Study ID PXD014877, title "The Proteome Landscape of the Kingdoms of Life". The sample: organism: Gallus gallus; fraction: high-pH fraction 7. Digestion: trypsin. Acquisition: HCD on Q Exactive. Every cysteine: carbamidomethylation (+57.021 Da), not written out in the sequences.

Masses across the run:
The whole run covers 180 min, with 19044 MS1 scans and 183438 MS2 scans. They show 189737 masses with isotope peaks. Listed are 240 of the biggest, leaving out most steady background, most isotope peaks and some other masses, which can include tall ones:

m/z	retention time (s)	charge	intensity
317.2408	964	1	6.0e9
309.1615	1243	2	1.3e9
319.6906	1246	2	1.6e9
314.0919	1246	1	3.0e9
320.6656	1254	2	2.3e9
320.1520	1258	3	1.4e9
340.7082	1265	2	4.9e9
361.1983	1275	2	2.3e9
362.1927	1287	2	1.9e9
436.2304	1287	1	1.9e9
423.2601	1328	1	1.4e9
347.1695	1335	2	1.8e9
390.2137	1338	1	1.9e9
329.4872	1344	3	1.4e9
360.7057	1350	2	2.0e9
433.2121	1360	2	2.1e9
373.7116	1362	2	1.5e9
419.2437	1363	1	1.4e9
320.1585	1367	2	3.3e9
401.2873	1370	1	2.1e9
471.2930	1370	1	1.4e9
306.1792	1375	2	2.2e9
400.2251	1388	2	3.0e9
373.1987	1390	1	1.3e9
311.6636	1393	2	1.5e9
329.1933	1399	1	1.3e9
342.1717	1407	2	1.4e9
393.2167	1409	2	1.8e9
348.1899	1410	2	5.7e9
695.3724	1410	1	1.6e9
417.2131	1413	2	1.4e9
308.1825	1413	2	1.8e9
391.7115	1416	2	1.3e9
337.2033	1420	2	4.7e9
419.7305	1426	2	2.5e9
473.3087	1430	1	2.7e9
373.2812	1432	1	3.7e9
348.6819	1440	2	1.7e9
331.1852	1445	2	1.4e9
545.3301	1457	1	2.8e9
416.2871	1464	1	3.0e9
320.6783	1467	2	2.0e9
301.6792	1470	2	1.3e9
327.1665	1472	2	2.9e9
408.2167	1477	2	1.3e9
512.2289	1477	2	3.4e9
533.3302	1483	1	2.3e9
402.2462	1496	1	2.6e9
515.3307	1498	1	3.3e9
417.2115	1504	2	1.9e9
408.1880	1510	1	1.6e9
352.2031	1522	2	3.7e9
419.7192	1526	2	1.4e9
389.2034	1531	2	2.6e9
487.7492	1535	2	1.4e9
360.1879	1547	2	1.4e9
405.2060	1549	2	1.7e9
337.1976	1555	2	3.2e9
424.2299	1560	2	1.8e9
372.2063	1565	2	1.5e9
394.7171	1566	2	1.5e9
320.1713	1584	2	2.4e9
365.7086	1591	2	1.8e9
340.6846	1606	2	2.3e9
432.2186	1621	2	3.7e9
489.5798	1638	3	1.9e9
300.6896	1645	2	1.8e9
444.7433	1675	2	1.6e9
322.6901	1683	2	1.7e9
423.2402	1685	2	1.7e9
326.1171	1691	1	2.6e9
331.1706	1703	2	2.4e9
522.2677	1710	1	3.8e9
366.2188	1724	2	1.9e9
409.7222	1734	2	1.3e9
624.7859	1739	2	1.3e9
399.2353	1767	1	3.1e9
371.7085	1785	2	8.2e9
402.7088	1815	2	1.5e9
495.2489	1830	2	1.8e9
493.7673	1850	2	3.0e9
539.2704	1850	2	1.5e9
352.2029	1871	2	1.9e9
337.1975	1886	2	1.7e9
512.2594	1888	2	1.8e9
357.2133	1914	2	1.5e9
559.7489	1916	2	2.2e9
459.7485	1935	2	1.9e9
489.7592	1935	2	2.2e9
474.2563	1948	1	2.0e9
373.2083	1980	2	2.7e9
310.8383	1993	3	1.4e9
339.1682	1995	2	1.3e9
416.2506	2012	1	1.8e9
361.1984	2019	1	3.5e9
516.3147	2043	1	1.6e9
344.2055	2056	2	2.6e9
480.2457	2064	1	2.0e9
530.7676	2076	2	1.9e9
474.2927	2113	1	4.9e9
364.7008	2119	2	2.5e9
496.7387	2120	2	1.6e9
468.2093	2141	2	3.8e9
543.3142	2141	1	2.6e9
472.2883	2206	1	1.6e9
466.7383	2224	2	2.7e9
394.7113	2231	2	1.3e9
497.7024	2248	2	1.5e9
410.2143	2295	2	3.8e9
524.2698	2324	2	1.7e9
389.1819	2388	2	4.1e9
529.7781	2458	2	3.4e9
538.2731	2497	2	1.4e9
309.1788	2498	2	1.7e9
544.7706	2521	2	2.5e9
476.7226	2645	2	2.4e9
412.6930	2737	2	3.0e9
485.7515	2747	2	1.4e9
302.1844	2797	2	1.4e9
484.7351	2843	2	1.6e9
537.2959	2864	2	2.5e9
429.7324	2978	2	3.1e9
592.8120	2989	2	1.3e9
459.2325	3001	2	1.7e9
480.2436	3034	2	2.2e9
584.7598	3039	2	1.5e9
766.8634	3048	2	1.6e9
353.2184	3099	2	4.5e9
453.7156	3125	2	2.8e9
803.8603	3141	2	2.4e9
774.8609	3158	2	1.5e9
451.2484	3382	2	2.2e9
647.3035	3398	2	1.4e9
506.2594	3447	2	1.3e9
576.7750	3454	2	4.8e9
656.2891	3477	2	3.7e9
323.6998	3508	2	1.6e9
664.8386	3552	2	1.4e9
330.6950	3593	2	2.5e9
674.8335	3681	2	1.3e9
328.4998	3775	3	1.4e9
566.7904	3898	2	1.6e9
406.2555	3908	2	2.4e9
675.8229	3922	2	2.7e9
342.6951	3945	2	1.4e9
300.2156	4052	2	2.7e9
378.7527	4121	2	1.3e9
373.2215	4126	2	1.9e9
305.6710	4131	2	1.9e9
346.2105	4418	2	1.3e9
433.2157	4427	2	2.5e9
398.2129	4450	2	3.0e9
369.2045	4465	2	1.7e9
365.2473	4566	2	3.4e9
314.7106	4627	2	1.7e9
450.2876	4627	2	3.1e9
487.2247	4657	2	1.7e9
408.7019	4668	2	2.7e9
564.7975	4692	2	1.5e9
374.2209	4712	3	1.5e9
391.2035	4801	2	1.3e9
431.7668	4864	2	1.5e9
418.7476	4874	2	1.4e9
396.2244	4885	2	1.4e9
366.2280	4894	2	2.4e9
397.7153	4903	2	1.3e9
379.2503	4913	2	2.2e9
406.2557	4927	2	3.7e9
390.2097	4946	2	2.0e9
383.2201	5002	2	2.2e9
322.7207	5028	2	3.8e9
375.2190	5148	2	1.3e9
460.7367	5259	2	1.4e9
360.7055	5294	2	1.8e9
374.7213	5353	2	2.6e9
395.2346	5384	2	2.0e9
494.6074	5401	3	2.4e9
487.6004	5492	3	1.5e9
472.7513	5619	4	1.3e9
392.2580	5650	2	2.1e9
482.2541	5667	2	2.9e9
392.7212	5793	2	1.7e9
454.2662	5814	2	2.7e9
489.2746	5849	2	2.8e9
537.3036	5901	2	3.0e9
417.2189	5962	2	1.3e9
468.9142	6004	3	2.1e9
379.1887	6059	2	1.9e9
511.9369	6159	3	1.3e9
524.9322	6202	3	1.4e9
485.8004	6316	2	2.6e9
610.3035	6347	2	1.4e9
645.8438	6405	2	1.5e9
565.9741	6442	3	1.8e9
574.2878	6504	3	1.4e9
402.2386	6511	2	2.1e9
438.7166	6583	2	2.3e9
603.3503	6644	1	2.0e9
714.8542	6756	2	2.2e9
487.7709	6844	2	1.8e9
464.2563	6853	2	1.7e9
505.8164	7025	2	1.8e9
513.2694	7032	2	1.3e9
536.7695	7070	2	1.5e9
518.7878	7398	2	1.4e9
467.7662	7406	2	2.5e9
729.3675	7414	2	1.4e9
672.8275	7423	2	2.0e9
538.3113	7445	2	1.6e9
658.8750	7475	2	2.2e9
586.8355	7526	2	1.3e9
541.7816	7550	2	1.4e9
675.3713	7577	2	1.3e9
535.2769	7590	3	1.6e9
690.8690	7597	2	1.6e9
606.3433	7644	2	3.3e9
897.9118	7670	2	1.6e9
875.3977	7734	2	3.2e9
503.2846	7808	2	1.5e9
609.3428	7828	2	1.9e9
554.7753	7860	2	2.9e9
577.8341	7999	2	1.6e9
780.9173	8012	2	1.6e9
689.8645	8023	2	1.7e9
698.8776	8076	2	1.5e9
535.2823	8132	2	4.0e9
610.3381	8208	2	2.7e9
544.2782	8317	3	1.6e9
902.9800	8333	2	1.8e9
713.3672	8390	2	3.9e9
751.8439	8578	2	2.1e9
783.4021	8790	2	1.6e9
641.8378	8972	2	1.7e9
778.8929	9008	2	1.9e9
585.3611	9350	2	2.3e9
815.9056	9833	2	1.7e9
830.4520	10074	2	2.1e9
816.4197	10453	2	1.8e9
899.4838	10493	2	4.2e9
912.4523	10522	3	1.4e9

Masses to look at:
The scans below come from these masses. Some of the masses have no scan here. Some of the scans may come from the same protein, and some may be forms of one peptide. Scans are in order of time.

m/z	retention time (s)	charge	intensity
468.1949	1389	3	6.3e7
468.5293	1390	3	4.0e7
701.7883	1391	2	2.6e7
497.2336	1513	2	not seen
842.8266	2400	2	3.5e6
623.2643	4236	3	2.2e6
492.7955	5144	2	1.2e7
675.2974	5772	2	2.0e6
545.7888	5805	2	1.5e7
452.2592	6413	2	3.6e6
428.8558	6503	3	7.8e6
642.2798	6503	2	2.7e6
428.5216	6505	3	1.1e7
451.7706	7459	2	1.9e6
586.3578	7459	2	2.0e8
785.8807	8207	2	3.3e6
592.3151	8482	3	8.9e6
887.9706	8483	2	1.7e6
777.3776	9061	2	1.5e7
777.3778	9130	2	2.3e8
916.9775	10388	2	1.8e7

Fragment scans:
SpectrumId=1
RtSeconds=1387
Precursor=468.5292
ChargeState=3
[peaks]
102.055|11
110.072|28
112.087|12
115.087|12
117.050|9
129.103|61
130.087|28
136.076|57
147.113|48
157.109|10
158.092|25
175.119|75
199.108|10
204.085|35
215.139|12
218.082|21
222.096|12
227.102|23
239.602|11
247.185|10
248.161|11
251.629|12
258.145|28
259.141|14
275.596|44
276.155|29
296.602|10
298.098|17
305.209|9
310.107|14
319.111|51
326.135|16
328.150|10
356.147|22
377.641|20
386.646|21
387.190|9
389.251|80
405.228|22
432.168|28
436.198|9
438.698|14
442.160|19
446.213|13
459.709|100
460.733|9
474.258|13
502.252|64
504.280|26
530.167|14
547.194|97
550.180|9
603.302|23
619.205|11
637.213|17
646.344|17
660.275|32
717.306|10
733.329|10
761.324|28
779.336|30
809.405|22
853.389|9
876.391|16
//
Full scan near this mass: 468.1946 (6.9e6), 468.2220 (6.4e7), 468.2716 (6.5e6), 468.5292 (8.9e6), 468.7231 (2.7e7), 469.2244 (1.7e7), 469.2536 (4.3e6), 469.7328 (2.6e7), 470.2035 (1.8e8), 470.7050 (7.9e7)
Peptide: HCHDSYTPEEK selected as M+1 0.99
Interpreted peaks: 102.055 immonium E, 110.072 immonium H, 129.103 y1-H2O, 130.087 y1-NH3, 136.076 immonium Y, 147.113 y1, 218.082 b3++, 251.629 y4++, 258.145 y2-H2O, 275.596 b4++, 276.155 y2, 298.098 b2, 310.107 b5-H2O++, 319.111 b5++, 328.150 internal TPE, 356.147 internal PEE, 387.190 y3-H2O, 442.160 b7-H2O++, 502.252 y4, 550.180 b4, 603.302 y5, 619.205 b5-H2O, 637.213 b5, 853.389 y7

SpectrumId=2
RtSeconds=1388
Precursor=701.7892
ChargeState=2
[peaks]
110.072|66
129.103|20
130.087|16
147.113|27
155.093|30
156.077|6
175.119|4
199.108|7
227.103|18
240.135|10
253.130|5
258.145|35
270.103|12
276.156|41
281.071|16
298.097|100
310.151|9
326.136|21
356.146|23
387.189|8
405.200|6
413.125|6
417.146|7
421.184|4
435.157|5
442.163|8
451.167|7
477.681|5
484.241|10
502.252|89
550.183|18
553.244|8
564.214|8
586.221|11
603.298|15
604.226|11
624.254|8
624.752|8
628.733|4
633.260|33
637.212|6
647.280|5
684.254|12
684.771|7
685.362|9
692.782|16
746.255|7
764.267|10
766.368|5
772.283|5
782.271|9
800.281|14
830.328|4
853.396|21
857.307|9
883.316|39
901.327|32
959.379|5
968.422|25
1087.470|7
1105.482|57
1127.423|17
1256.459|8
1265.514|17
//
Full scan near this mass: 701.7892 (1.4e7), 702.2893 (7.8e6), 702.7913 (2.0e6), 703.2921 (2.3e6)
Peptide: HCHDSYTPEEK 0.99
Interpreted peaks: 110.072 immonium H, 129.103 y1-H2O, 130.087 y1-NH3, 147.113 y1, 199.108 internal TP, 227.103 internal PE, 258.145 y2-H2O, 270.103 a2, 276.156 y2, 298.097 b2, 356.146 internal PEE, 387.189 y3-H2O, 405.200 y3, 413.125 internal CHD, 417.146 b3-H2O, 435.157 b3, 442.163 b7-H2O++, 451.167 b7++, 484.241 y4-H2O, 502.252 y4, 550.183 b4, 553.244 y9++, 564.214 b9++, 603.298 y5, 624.254 y10-H2O++, 624.752 y10-NH3++, 628.733 b10++, 633.260 y10++, 637.212 b5, 692.782 prec-H2O++, 766.368 y6, 772.283 a6, 782.271 b6-H2O, 800.281 b6, 853.396 y7, 883.316 b7-H2O, 901.327 b7, 968.422 y8, 1087.470 y9-H2O, 1105.482 y9, 1127.423 b9, 1256.459 b10, 1265.514 y10

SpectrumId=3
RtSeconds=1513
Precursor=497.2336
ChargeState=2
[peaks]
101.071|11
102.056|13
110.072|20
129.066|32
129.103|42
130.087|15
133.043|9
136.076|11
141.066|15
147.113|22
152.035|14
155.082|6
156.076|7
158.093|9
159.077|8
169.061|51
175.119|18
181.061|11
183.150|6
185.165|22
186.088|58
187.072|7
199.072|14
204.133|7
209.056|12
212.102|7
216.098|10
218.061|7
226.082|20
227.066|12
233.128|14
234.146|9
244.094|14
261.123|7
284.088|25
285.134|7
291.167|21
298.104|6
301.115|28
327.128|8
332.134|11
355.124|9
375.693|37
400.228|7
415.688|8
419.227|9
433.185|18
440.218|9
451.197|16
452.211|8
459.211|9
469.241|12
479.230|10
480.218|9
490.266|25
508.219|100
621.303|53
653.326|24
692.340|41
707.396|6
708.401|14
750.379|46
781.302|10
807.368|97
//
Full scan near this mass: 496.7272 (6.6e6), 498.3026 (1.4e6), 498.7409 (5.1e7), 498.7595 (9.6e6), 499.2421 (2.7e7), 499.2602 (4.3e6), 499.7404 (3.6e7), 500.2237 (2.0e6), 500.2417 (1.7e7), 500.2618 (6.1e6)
Peptide: ENPYANTGK 0.95
Interpreted peaks: 102.056 a1, 129.103 y1-H2O, 130.087 y1-NH3, 136.076 immonium Y, 147.113 y1, 204.133 y2, 216.098 a2, 226.082 b2-H2O, 227.066 b2-NH3, 244.094 b2, 375.693 y7++, 419.227 y4, 490.266 y5, 653.326 y6, 750.379 y7
Apparently also in the isolation window: GQDALGCGSK, 2+, precursor 496.73. Ions: 186.088 b2, 234.146 y2, 291.167 y3, 301.115 b3, 451.197 y4, 508.219 y5, 621.303 y6, 692.340 y7, 807.368 y8

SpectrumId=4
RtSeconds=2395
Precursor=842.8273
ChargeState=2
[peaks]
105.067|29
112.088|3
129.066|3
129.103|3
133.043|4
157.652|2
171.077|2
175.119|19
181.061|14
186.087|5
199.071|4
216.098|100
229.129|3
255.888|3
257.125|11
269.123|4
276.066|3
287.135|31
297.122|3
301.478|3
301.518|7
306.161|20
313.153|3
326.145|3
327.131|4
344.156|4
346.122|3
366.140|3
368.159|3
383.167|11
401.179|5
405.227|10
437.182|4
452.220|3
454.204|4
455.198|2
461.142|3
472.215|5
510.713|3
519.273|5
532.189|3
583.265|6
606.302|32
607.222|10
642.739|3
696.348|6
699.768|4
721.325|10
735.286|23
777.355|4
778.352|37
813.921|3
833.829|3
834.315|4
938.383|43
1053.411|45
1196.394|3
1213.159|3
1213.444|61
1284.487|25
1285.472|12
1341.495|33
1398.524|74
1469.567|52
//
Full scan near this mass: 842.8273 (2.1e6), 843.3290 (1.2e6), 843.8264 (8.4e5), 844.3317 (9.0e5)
Peptide: SQAGGACDCGDSNVMR 0.99
Interpreted peaks: 112.088 immonium R-NH3, 129.066 internal AG, 133.043 immonium C(cam), 175.119 y1, 186.087 internal AGG, 199.071 b2-NH3, 216.098 b2, 257.125 internal QAG, 269.123 b3-H2O, 276.066 internal CD, 287.135 b3, 306.161 y2, 326.145 b4-H2O, 327.131 b4-NH3, 344.156 b4, 383.167 b5-H2O, 401.179 b5, 405.227 y3, 454.204 b6-H2O, 472.215 b6, 519.273 y4, 606.302 y5, 607.222 y10++, 642.739 y11++, 699.768 y13++, 721.325 y6, 735.286 y14++, 778.352 y7, 833.829 prec-H2O++, 834.315 prec-NH3++, 938.383 y8, 1053.411 y9, 1196.394 y10-NH3, 1213.444 y10, 1284.487 y11, 1341.495 y12, 1398.524 y13, 1469.567 y14

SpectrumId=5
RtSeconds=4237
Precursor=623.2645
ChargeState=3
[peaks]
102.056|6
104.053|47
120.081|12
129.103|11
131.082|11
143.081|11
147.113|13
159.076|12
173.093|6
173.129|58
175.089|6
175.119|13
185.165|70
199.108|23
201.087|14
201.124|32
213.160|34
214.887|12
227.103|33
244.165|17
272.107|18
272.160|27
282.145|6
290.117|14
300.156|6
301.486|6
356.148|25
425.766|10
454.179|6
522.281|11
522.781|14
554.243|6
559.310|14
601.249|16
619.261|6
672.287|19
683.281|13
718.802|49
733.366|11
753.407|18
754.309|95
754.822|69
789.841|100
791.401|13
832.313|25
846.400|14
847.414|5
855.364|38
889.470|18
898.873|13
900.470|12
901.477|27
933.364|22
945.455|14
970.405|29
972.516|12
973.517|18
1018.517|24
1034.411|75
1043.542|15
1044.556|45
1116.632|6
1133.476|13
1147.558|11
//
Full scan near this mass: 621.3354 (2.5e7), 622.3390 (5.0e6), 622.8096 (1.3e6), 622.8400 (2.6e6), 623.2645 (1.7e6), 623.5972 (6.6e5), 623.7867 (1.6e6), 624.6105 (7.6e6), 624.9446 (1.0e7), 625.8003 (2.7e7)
Peptide: ASMAAAEEEEEEEMRR 0.99
Interpreted peaks: 102.056 immonium E, 104.053 immonium M, 131.082 a2, 159.076 b2, 175.119 y1, 272.107 b3-H2O, 290.117 b3, 554.243 y8++, 683.281 y10++, 718.802 y11++, 754.309 y12++, 789.841 y13++, 855.364 y14++, 898.873 y15++
Apparently also in the isolation window: IVTTCAFM(ox)CK, 2+, precursor 623.79. Ions: 147.113 y1, 213.160 b2, 454.179 y3, 601.249 y4, 672.287 y5, 832.313 y6, 933.364 y7, 1034.411 y8, 1133.476 y9

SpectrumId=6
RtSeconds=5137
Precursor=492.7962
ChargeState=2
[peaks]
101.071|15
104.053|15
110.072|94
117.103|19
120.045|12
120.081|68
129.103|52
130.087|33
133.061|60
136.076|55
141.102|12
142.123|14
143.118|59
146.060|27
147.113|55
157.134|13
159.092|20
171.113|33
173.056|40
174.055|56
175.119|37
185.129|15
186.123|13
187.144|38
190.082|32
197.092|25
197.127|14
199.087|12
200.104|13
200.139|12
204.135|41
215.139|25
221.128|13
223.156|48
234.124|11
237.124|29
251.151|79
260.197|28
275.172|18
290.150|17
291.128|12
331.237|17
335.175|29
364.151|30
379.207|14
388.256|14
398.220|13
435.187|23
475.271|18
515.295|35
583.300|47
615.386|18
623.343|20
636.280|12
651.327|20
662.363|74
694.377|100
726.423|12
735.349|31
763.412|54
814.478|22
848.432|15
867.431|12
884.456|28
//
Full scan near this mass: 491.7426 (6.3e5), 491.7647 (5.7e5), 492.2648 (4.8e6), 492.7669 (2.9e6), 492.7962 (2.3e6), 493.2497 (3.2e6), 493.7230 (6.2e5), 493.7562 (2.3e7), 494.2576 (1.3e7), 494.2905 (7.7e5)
Peptide: GLAQQVLAGK 0.99
Interpreted peaks: 101.071 immonium Q, 129.103 y1-H2O, 130.087 y1-NH3, 143.118 a2, 147.113 y1, 171.113 b2, 186.123 y2-H2O, 204.135 y2, 275.172 y3, 388.256 y4, 615.386 y6, 726.423 y7-NH3, 814.478 y8
Apparently also in the isolation window: HLVWDMGK, 2+, precursor 493.25. Ions: 251.151 b2, 335.175 y3, 636.280 y5, 651.327 b5, 735.349 y6, 848.432 y7

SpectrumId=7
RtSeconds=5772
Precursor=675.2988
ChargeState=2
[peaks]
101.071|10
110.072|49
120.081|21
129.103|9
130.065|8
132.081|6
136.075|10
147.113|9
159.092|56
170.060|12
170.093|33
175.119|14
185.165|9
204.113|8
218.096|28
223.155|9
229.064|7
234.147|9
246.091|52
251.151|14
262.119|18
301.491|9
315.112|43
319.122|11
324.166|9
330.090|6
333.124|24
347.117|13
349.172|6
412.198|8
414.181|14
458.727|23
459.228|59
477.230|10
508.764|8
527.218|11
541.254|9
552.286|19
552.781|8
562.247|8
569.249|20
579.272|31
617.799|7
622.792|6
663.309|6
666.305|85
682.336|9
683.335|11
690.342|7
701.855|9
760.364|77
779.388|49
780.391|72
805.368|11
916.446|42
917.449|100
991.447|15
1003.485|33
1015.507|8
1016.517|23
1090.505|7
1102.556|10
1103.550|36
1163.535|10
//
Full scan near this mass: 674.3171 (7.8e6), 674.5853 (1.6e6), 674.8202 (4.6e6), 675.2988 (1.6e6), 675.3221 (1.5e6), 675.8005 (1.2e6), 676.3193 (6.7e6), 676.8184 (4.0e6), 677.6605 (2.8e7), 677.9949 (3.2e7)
Peptide: WCGSVPWQDSK 0.98
Interpreted peaks: 101.071 immonium Q, 129.103 y1-H2O, 147.113 y1, 159.092 immonium W, 234.147 y2, 319.122 a2, 347.117 b2, 349.172 y3, 412.198 internal PWQ, 477.230 y4, 663.309 y5, 760.364 y6, 1003.485 y9
Apparently also in the isolation window: NMSVHLSPCFR, 2+, precursor 674.32. Ions: 175.119 y1, 246.091 b2, 333.124 b3, 569.249 b5, 579.272 y4, 666.305 y5, 682.336 b6, 779.388 y6, 916.446 y7

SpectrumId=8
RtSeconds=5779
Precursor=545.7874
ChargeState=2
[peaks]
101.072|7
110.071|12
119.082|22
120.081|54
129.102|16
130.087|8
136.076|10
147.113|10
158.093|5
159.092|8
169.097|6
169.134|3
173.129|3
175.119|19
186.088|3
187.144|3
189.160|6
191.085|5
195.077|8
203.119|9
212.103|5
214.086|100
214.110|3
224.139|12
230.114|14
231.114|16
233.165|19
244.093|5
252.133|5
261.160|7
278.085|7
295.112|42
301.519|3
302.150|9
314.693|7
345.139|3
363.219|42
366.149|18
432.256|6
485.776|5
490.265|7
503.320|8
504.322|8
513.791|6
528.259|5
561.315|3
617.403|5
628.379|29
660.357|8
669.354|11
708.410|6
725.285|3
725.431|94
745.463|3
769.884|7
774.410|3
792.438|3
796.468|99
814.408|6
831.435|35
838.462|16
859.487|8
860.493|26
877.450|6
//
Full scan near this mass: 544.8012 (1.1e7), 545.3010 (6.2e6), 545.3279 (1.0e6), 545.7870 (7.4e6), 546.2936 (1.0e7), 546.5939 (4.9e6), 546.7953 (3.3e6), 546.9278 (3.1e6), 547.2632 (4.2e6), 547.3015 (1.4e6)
Peptide: FM(ox)APPVSGLR 0.95
Interpreted peaks: 120.081 immonium F, 158.093 y1-NH3, 169.097 internal AP, 175.119 y1, 231.114 b2-CH4SO, 295.112 b2, 302.150 b3-CH4SO, 314.693 y6++, 363.219 y7++, 366.149 b3, 432.256 y4, 513.791 prec-CH4SO++, 628.379 y6, 708.410 y7-NH3, 725.431 y7, 796.468 y8

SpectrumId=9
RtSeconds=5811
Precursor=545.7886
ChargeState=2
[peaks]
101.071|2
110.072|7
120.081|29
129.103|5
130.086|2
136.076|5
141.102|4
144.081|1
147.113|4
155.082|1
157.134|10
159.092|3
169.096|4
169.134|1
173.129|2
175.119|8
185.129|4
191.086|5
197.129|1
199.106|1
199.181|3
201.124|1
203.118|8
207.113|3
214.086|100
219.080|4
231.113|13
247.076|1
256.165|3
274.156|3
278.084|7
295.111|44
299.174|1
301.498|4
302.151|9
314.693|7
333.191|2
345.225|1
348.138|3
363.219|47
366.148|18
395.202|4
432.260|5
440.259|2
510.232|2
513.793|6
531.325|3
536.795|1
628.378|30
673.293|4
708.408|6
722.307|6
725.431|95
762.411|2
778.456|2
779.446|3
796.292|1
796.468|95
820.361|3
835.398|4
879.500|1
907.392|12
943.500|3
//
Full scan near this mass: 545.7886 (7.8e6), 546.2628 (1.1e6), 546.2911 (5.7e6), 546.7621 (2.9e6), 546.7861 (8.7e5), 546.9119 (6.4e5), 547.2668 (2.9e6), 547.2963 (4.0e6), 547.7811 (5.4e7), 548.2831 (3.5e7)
Same precursor as scan 8. Shared peaks include scan 8's b3, y1, y4, y6, y6++, y7, y7++ and y8.
Peptide: FM(ox)APPVSGLR 0.99
Interpreted peaks: 120.081 immonium F, 141.102 internal AP-CO, 169.096 internal AP, 169.134 internal PV-CO, 175.119 y1, 191.086 internal M(ox)A-CO, 197.129 internal PV, 219.080 internal M(ox)A, 231.113 b2-CH4SO, 295.111 b2, 302.151 b3-CH4SO, 314.693 y6++, 345.225 y3, 348.138 b3-H2O, 363.219 y7++, 366.148 b3, 432.260 y4, 513.793 prec-CH4SO++, 531.325 y5, 628.378 y6, 708.408 y7-NH3, 725.431 y7, 778.456 y8-H2O, 779.446 y8-NH3, 796.468 y8, 879.500 y9-CH4SO, 943.500 y9

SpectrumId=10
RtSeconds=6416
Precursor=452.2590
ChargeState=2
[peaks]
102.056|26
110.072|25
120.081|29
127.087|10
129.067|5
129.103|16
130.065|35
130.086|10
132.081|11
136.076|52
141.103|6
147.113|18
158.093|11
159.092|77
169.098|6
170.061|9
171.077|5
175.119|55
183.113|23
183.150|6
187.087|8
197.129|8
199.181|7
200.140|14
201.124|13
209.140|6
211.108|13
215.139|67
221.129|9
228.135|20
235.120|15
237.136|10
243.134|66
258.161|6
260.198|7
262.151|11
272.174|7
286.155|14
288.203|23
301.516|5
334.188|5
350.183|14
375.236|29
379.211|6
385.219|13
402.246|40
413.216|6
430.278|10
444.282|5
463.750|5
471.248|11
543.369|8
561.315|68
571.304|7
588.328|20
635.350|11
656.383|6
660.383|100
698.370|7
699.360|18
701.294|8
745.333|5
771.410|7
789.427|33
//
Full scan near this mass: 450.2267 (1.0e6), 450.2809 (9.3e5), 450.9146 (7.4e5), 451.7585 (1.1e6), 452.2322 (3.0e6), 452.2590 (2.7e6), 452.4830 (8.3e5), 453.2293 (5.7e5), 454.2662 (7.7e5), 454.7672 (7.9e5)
Peptide: LEVWLSR selected as M+1 0.50; LEVWISR selected as M+1 0.50
Interpreted peaks for the leading candidate: 102.056 immonium E, 158.093 y1-NH3, 159.092 immonium W, 175.119 y1, 183.113 internal LS-H2O, 201.124 internal LS, 215.139 a2, 243.134 b2, 258.161 internal VW-CO, 262.151 y2, 286.155 internal VW, 375.236 y3, 561.315 y4, 660.383 y5, 771.410 y6-H2O, 789.427 y6

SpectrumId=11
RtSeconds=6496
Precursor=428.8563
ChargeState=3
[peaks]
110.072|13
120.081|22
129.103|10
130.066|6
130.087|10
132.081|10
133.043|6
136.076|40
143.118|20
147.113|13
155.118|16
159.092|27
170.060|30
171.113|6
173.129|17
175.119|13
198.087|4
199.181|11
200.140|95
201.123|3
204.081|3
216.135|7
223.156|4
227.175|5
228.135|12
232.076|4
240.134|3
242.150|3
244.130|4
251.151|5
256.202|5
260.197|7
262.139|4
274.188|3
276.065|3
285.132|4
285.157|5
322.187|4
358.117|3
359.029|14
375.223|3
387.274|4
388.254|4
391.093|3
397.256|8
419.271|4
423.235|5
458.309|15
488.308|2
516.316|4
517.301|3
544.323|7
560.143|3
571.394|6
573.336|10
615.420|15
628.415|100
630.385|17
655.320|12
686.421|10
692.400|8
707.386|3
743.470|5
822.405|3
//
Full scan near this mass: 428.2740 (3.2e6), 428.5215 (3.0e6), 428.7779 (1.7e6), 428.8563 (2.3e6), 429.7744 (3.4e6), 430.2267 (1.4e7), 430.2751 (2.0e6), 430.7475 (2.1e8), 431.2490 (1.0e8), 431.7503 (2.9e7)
Peptide: WCDDYFHIK selected as M+1 0.98
Interpreted peaks: 110.072 immonium H, 120.081 immonium F, 129.103 y1-H2O, 130.087 y1-NH3, 133.043 immonium C(cam), 136.076 immonium Y, 147.113 y1, 159.092 immonium W, 260.197 y2, 391.093 internal CDD, 397.256 y3, 544.323 y4, 707.386 y5, 822.405 y6

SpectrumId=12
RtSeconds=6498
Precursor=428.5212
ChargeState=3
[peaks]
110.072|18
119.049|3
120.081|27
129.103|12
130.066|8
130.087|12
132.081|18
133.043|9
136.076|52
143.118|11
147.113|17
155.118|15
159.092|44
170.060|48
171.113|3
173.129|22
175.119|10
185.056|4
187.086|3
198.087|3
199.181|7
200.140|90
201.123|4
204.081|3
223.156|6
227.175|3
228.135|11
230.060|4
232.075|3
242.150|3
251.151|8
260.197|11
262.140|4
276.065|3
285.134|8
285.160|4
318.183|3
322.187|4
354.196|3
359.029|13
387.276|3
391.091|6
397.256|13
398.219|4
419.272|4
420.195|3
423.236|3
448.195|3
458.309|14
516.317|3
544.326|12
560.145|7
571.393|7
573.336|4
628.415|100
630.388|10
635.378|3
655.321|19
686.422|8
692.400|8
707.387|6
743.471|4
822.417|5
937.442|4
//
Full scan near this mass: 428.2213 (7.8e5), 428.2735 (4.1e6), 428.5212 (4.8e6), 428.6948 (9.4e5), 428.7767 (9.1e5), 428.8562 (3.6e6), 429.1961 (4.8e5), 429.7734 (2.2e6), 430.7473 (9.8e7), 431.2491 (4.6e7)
Peptide: WCDDYFHIK 0.99
Interpreted peaks: 110.072 immonium H, 120.081 immonium F, 129.103 y1-H2O, 130.087 y1-NH3, 133.043 immonium C(cam), 136.076 immonium Y, 147.113 y1, 159.092 immonium W, 260.197 y2, 354.196 y5++, 391.091 internal CDD, 397.256 y3, 398.219 internal FHI, 448.195 internal YFH, 544.326 y4, 707.387 y5, 822.417 y6, 937.442 y7

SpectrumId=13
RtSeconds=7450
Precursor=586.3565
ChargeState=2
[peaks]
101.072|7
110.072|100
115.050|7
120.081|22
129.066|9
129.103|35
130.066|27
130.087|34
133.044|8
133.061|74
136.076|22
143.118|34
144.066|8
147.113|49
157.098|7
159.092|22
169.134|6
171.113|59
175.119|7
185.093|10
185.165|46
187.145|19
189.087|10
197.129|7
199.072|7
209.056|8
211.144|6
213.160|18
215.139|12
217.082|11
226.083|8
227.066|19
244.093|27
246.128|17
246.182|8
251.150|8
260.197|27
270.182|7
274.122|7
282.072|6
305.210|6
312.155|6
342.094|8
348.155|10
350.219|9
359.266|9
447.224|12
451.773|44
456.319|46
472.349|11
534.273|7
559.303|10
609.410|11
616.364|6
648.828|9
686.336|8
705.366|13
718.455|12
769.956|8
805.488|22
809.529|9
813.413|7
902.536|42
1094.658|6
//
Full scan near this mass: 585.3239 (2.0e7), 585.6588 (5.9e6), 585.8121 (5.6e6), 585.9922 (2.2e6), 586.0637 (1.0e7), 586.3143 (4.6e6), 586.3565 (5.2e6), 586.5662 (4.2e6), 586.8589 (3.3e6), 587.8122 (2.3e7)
Peptide: AVVPSYVPIVK 0.99
Interpreted peaks: 129.103 y1-H2O, 130.087 y1-NH3, 136.076 immonium Y, 143.118 a2, 147.113 y1, 171.113 b2, 246.182 y2, 270.182 b3, 348.155 internal PSY, 359.266 y3, 447.224 internal VPSY, 451.773 y8++, 456.319 y4, 718.455 y6, 805.488 y7, 902.536 y8
Apparently also in the isolation window: DQDTLTQHGIHDGLTVHLVIK, 4+, precursor 585.81. Ions: 244.093 b2, 260.197 y2, 472.349 y4, 609.410 y5, 809.529 y7, 1094.658 y10

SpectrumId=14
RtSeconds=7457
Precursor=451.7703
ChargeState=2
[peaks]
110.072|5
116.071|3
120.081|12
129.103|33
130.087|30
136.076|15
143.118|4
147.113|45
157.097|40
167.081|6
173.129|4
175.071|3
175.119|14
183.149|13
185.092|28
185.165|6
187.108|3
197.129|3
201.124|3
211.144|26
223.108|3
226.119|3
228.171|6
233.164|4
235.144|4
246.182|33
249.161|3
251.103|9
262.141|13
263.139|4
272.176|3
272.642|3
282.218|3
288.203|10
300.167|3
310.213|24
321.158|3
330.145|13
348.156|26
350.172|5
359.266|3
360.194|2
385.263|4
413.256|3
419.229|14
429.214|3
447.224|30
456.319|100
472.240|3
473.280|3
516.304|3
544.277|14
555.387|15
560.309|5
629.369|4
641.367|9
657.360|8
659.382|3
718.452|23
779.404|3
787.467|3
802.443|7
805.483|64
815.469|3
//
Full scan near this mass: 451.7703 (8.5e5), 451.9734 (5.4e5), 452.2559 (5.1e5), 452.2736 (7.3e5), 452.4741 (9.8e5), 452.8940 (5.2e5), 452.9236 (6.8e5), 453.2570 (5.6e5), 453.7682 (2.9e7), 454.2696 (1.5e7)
Against scan 13, this peptide measures about 269.17 Da lighter. The two peak together, so the shorter may have broken off the longer in the ion source. The peaks in common include that scan's y1, y2, y3, y4, y6 and y7.
Peptide: PSYVPIVK 0.98
Interpreted peaks: 129.103 y1-H2O, 130.087 y1-NH3, 136.076 immonium Y, 147.113 y1, 157.097 a2, 167.081 b2-H2O, 183.149 internal PI-CO, 185.092 b2, 197.129 internal VP, 211.144 internal PI, 223.108 internal SY-CO, 228.171 y2-H2O, 235.144 internal YV-CO, 246.182 y2, 251.103 internal SY, 263.139 internal YV, 310.213 internal VPI, 330.145 b3-H2O, 348.156 b3, 350.172 internal SYV, 359.266 y3, 360.194 internal YVP, 419.229 a4, 429.214 b4-H2O, 447.224 b4, 456.319 y4, 473.280 internal YVPI, 544.277 b5, 555.387 y5, 629.369 a6, 657.360 b6, 718.452 y6, 787.467 y7-H2O, 805.483 y7

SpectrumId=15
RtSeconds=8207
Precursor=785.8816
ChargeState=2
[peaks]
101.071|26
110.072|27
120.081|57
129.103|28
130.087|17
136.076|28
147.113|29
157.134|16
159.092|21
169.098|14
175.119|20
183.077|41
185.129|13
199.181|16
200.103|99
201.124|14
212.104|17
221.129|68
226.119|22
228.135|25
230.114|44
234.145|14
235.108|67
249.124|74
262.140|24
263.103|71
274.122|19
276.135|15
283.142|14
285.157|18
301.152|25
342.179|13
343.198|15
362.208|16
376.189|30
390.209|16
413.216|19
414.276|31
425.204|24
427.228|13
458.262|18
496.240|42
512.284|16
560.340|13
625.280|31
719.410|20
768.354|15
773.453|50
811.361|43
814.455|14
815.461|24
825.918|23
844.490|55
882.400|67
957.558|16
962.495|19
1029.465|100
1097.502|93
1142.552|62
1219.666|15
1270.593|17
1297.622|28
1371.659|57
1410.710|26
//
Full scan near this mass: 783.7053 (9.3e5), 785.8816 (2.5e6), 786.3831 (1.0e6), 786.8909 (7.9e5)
Peptide: AQTQLFAWEAYDK 0.99
Interpreted peaks: 101.071 immonium Q, 120.081 immonium F, 129.103 y1-H2O, 130.087 y1-NH3, 136.076 immonium Y, 147.113 y1, 159.092 immonium W, 183.077 b2-NH3, 200.103 b2, 262.140 y2, 283.142 b3-H2O, 301.152 b3, 343.198 internal TQL, 425.204 y3, 496.240 y4, 625.280 y5, 811.361 y6, 882.400 y7, 1029.465 y8, 1142.552 y9, 1371.659 y11

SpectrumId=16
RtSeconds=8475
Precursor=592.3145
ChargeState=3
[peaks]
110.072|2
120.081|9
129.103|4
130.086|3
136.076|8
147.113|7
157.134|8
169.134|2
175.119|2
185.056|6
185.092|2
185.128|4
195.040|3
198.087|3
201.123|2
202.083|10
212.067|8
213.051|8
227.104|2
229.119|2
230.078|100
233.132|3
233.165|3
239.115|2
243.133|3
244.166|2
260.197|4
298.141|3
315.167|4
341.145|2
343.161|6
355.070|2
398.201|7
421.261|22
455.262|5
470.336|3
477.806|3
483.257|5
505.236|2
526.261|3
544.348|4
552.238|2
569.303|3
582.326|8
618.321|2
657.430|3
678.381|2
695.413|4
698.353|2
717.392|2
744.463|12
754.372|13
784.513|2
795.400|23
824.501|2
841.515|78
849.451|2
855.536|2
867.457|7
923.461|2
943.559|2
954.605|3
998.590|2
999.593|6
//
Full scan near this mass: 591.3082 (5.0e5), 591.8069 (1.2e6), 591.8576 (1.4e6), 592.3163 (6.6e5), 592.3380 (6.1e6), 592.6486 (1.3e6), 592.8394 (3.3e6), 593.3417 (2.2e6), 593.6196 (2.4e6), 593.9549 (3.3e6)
Peptide: THSSLLDLIPENPNPK 0.99
Interpreted peaks: 110.072 immonium H, 129.103 y1-H2O, 130.086 y1-NH3, 147.113 y1, 198.087 b4-H2O++, 239.115 b2, 244.166 y2, 398.201 y7++, 455.262 y4, 526.261 b5, 569.303 y5, 698.353 y6, 754.372 b7, 795.400 y7, 849.451 b8-H2O, 867.457 b8
Apparently also in the isolation window: DNLPSLNAVLK, 2+, precursor 592.34. Ions: 230.078 b2, 260.197 y2, 343.161 b3, 544.348 y5, 657.430 y6, 744.463 y7, 841.515 y8, 954.605 y9

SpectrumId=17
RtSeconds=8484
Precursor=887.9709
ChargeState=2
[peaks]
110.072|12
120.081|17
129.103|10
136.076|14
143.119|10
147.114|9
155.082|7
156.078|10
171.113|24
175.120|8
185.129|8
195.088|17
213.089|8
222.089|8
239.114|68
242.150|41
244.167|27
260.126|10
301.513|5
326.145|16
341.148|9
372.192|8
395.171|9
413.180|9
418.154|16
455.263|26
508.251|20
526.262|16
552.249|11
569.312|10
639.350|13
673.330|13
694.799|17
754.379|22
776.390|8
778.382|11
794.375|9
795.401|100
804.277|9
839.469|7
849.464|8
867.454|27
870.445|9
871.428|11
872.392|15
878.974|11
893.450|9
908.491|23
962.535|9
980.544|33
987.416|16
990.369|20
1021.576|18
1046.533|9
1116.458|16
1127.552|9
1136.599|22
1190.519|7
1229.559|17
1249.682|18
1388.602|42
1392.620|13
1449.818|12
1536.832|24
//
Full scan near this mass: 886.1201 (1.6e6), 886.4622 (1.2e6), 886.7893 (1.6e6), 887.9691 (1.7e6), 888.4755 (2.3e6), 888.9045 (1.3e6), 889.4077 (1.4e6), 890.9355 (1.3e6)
Same neutral mass as scan 16, in a different charge state and at about the same time. Shared peaks include that scan's b5, b7, b8, y1, y2, y4, y5 and y7.
Peptide: THSSLLDLIPENPNPK 0.99
Interpreted peaks: 110.072 immonium H, 129.103 y1-H2O, 147.114 y1, 239.114 b2, 244.167 y2, 326.145 b3, 341.148 internal PEN, 395.171 b4-H2O, 413.180 b4, 455.263 y4, 508.251 b5-H2O, 526.262 b5, 569.312 y5, 639.350 b6, 754.379 b7, 778.382 y7-NH3, 795.401 y7, 839.469 a8, 867.454 b8, 878.974 prec-H2O++, 908.491 y8, 962.535 b9-H2O, 980.544 b9, 1021.576 y9, 1136.599 y10, 1249.682 y11, 1449.818 y13, 1536.832 y14

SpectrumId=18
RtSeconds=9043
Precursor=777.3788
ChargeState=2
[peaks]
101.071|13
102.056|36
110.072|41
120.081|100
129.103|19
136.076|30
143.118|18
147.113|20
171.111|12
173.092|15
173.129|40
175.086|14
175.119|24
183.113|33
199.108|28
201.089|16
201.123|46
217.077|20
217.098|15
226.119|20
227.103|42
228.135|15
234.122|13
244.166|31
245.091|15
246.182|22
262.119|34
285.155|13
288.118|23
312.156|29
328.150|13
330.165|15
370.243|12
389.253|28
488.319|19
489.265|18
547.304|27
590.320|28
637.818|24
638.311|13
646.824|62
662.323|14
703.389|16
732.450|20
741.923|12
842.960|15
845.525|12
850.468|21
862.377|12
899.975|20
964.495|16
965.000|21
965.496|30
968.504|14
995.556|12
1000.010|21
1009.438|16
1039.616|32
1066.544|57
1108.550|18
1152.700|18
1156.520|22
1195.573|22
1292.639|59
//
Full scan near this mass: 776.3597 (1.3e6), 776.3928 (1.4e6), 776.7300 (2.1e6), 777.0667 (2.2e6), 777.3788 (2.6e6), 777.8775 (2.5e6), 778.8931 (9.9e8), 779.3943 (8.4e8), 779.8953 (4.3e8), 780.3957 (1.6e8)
Peptide: GIGGIFFDDVDSPSK 0.90
Interpreted peaks: 120.081 immonium F, 129.103 y1-H2O, 143.118 a2, 147.113 y1, 171.111 b2, 228.135 b3, 285.155 b4, 862.377 y8, 1009.438 y9, 1156.520 y10

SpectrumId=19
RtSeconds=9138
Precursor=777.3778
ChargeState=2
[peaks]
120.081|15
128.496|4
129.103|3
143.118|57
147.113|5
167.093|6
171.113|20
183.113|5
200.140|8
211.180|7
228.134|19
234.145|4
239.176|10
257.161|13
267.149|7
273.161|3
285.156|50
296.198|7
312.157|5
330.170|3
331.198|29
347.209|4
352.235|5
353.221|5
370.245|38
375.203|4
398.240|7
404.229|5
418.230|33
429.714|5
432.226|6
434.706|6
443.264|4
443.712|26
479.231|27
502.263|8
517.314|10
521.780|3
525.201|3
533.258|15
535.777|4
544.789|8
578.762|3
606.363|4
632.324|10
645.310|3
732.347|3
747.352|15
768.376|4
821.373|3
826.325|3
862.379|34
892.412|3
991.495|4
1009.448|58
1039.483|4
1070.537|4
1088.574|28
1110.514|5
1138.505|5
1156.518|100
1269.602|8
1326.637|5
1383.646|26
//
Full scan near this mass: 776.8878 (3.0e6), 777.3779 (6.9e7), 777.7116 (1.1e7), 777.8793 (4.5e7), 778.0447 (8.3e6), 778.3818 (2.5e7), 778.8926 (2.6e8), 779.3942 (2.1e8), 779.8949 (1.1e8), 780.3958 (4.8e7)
Same precursor as scan 18, but 2 min later. Shared peaks include scan 18's b2, b3, b4, y1, y8, y9 and y10.
Peptide: GIGGIFFDDVDSPSK 0.99
Interpreted peaks: 120.081 immonium F, 129.103 y1-H2O, 143.118 a2, 147.113 y1, 171.113 b2, 200.140 a3, 228.134 b3, 234.145 y2, 257.161 a4, 267.149 b4-H2O, 285.156 b4, 331.198 y3, 370.245 a5, 375.203 internal GGIF, 398.240 b5, 418.230 y4, 525.201 internal FFDD, 533.258 y5, 578.762 y10++, 632.324 y6, 747.352 y7, 768.376 prec-H2O++, 862.379 y8, 1009.448 y9, 1138.505 y10-H2O, 1156.518 y10, 1269.602 y11, 1383.646 y13

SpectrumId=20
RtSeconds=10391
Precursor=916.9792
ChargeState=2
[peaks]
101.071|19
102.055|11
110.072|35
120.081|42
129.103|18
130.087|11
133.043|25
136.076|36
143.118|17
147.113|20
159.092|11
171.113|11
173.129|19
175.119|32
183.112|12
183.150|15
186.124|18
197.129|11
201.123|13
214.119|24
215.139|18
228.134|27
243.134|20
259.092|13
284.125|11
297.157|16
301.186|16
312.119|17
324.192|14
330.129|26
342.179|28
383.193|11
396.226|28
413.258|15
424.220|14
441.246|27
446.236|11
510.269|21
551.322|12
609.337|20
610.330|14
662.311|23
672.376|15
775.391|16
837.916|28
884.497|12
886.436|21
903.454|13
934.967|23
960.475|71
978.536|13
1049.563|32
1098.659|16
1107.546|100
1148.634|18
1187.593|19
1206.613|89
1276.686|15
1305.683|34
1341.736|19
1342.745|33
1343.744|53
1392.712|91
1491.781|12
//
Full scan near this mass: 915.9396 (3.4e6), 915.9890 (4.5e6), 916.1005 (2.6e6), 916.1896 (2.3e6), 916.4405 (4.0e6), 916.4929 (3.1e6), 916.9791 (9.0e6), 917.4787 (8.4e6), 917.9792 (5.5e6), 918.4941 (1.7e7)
Peptide: AGVNVSVVFGQLSEEAAR 0.99
Interpreted peaks: 101.071 a2, 102.055 immonium E, 120.081 immonium F, 173.129 internal LS-CO, 175.119 y1, 183.112 internal LS-H2O, 186.124 internal VN-CO, 201.123 internal LS, 214.119 internal VN, 228.134 b3, 259.092 internal EE, 312.119 internal EEA-H2O, 330.129 internal EEA, 342.179 b4, 424.220 b5-NH3, 441.246 b5, 446.236 y4, 510.269 b6-H2O, 609.337 b7-H2O, 662.311 y6, 775.391 y7, 903.454 y8, 960.475 y9, 1107.546 y10, 1206.613 y11, 1305.683 y12, 1392.712 y13, 1491.781 y14

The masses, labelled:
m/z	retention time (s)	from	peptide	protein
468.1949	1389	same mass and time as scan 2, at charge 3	HCHDSYTPEEK	CPOX
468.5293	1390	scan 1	HCHDSYTPEEK selected as M+1	CPOX
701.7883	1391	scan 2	HCHDSYTPEEK	CPOX
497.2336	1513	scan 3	ENPYANTGK	SLU7
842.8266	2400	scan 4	SQAGGACDCGDSNVMR	UBR3
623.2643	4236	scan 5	ASMAAAEEEEEEEMRR	CPOX
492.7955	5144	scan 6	GLAQQVLAGK	TTF2
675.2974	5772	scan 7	WCGSVPWQDSK	TTF2
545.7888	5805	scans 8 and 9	FM(ox)APPVSGLR	CPOX
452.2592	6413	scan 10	LEVWLSR selected as M+1 (I or L uncertain)	TTF2
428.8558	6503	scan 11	WCDDYFHIK selected as M+1	CPOX
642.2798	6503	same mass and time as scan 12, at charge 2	WCDDYFHIK	CPOX
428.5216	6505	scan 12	WCDDYFHIK	CPOX
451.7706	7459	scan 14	PSYVPIVK	CPOX
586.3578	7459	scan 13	AVVPSYVPIVK	CPOX
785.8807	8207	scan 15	AQTQLFAWEAYDK	SLU7
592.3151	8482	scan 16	THSSLLDLIPENPNPK	UBR3
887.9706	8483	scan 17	THSSLLDLIPENPNPK	UBR3
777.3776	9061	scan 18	GIGGIFFDDVDSPSK	CPOX
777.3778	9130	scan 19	GIGGIFFDDVDSPSK	CPOX
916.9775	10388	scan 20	AGVNVSVVFGQLSEEAAR	CPOX

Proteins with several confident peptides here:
- Scans 1, 2, 5, 8, 9, 11, 12, 13, 14, 18, 19 and 20: 8 peptides of Oxygen-dependent coproporphyrinogen-III oxidase, mitochondrial (CPOX, A0A8V0XKY4). These scans cover residues 62-77, 79-88, 152-169, 268-276, 283-297, 310-320 and 322-332 of its 404 residues.
- Scans 3 and 15: 2 peptides of Pre-mRNA-splicing factor SLU7 (SLU7, Q5ZIG2). These scans cover residues 275-283 and 306-318 of its 564 residues.
- Scans 4, 16 and 17: 2 peptides of E3 ubiquitin-protein ligase UBR3 (UBR3, Q6ZT12, Homo sapiens). These scans cover residues 164-179 and 801-816 of its 1888 residues.
- Scans 6, 7 and 10: 3 peptides of Transcription termination factor 2 (TTF2, A0A8V0XP21). These scans cover residues 91-101, 638-644 and 1152-1161 of its 1178 residues.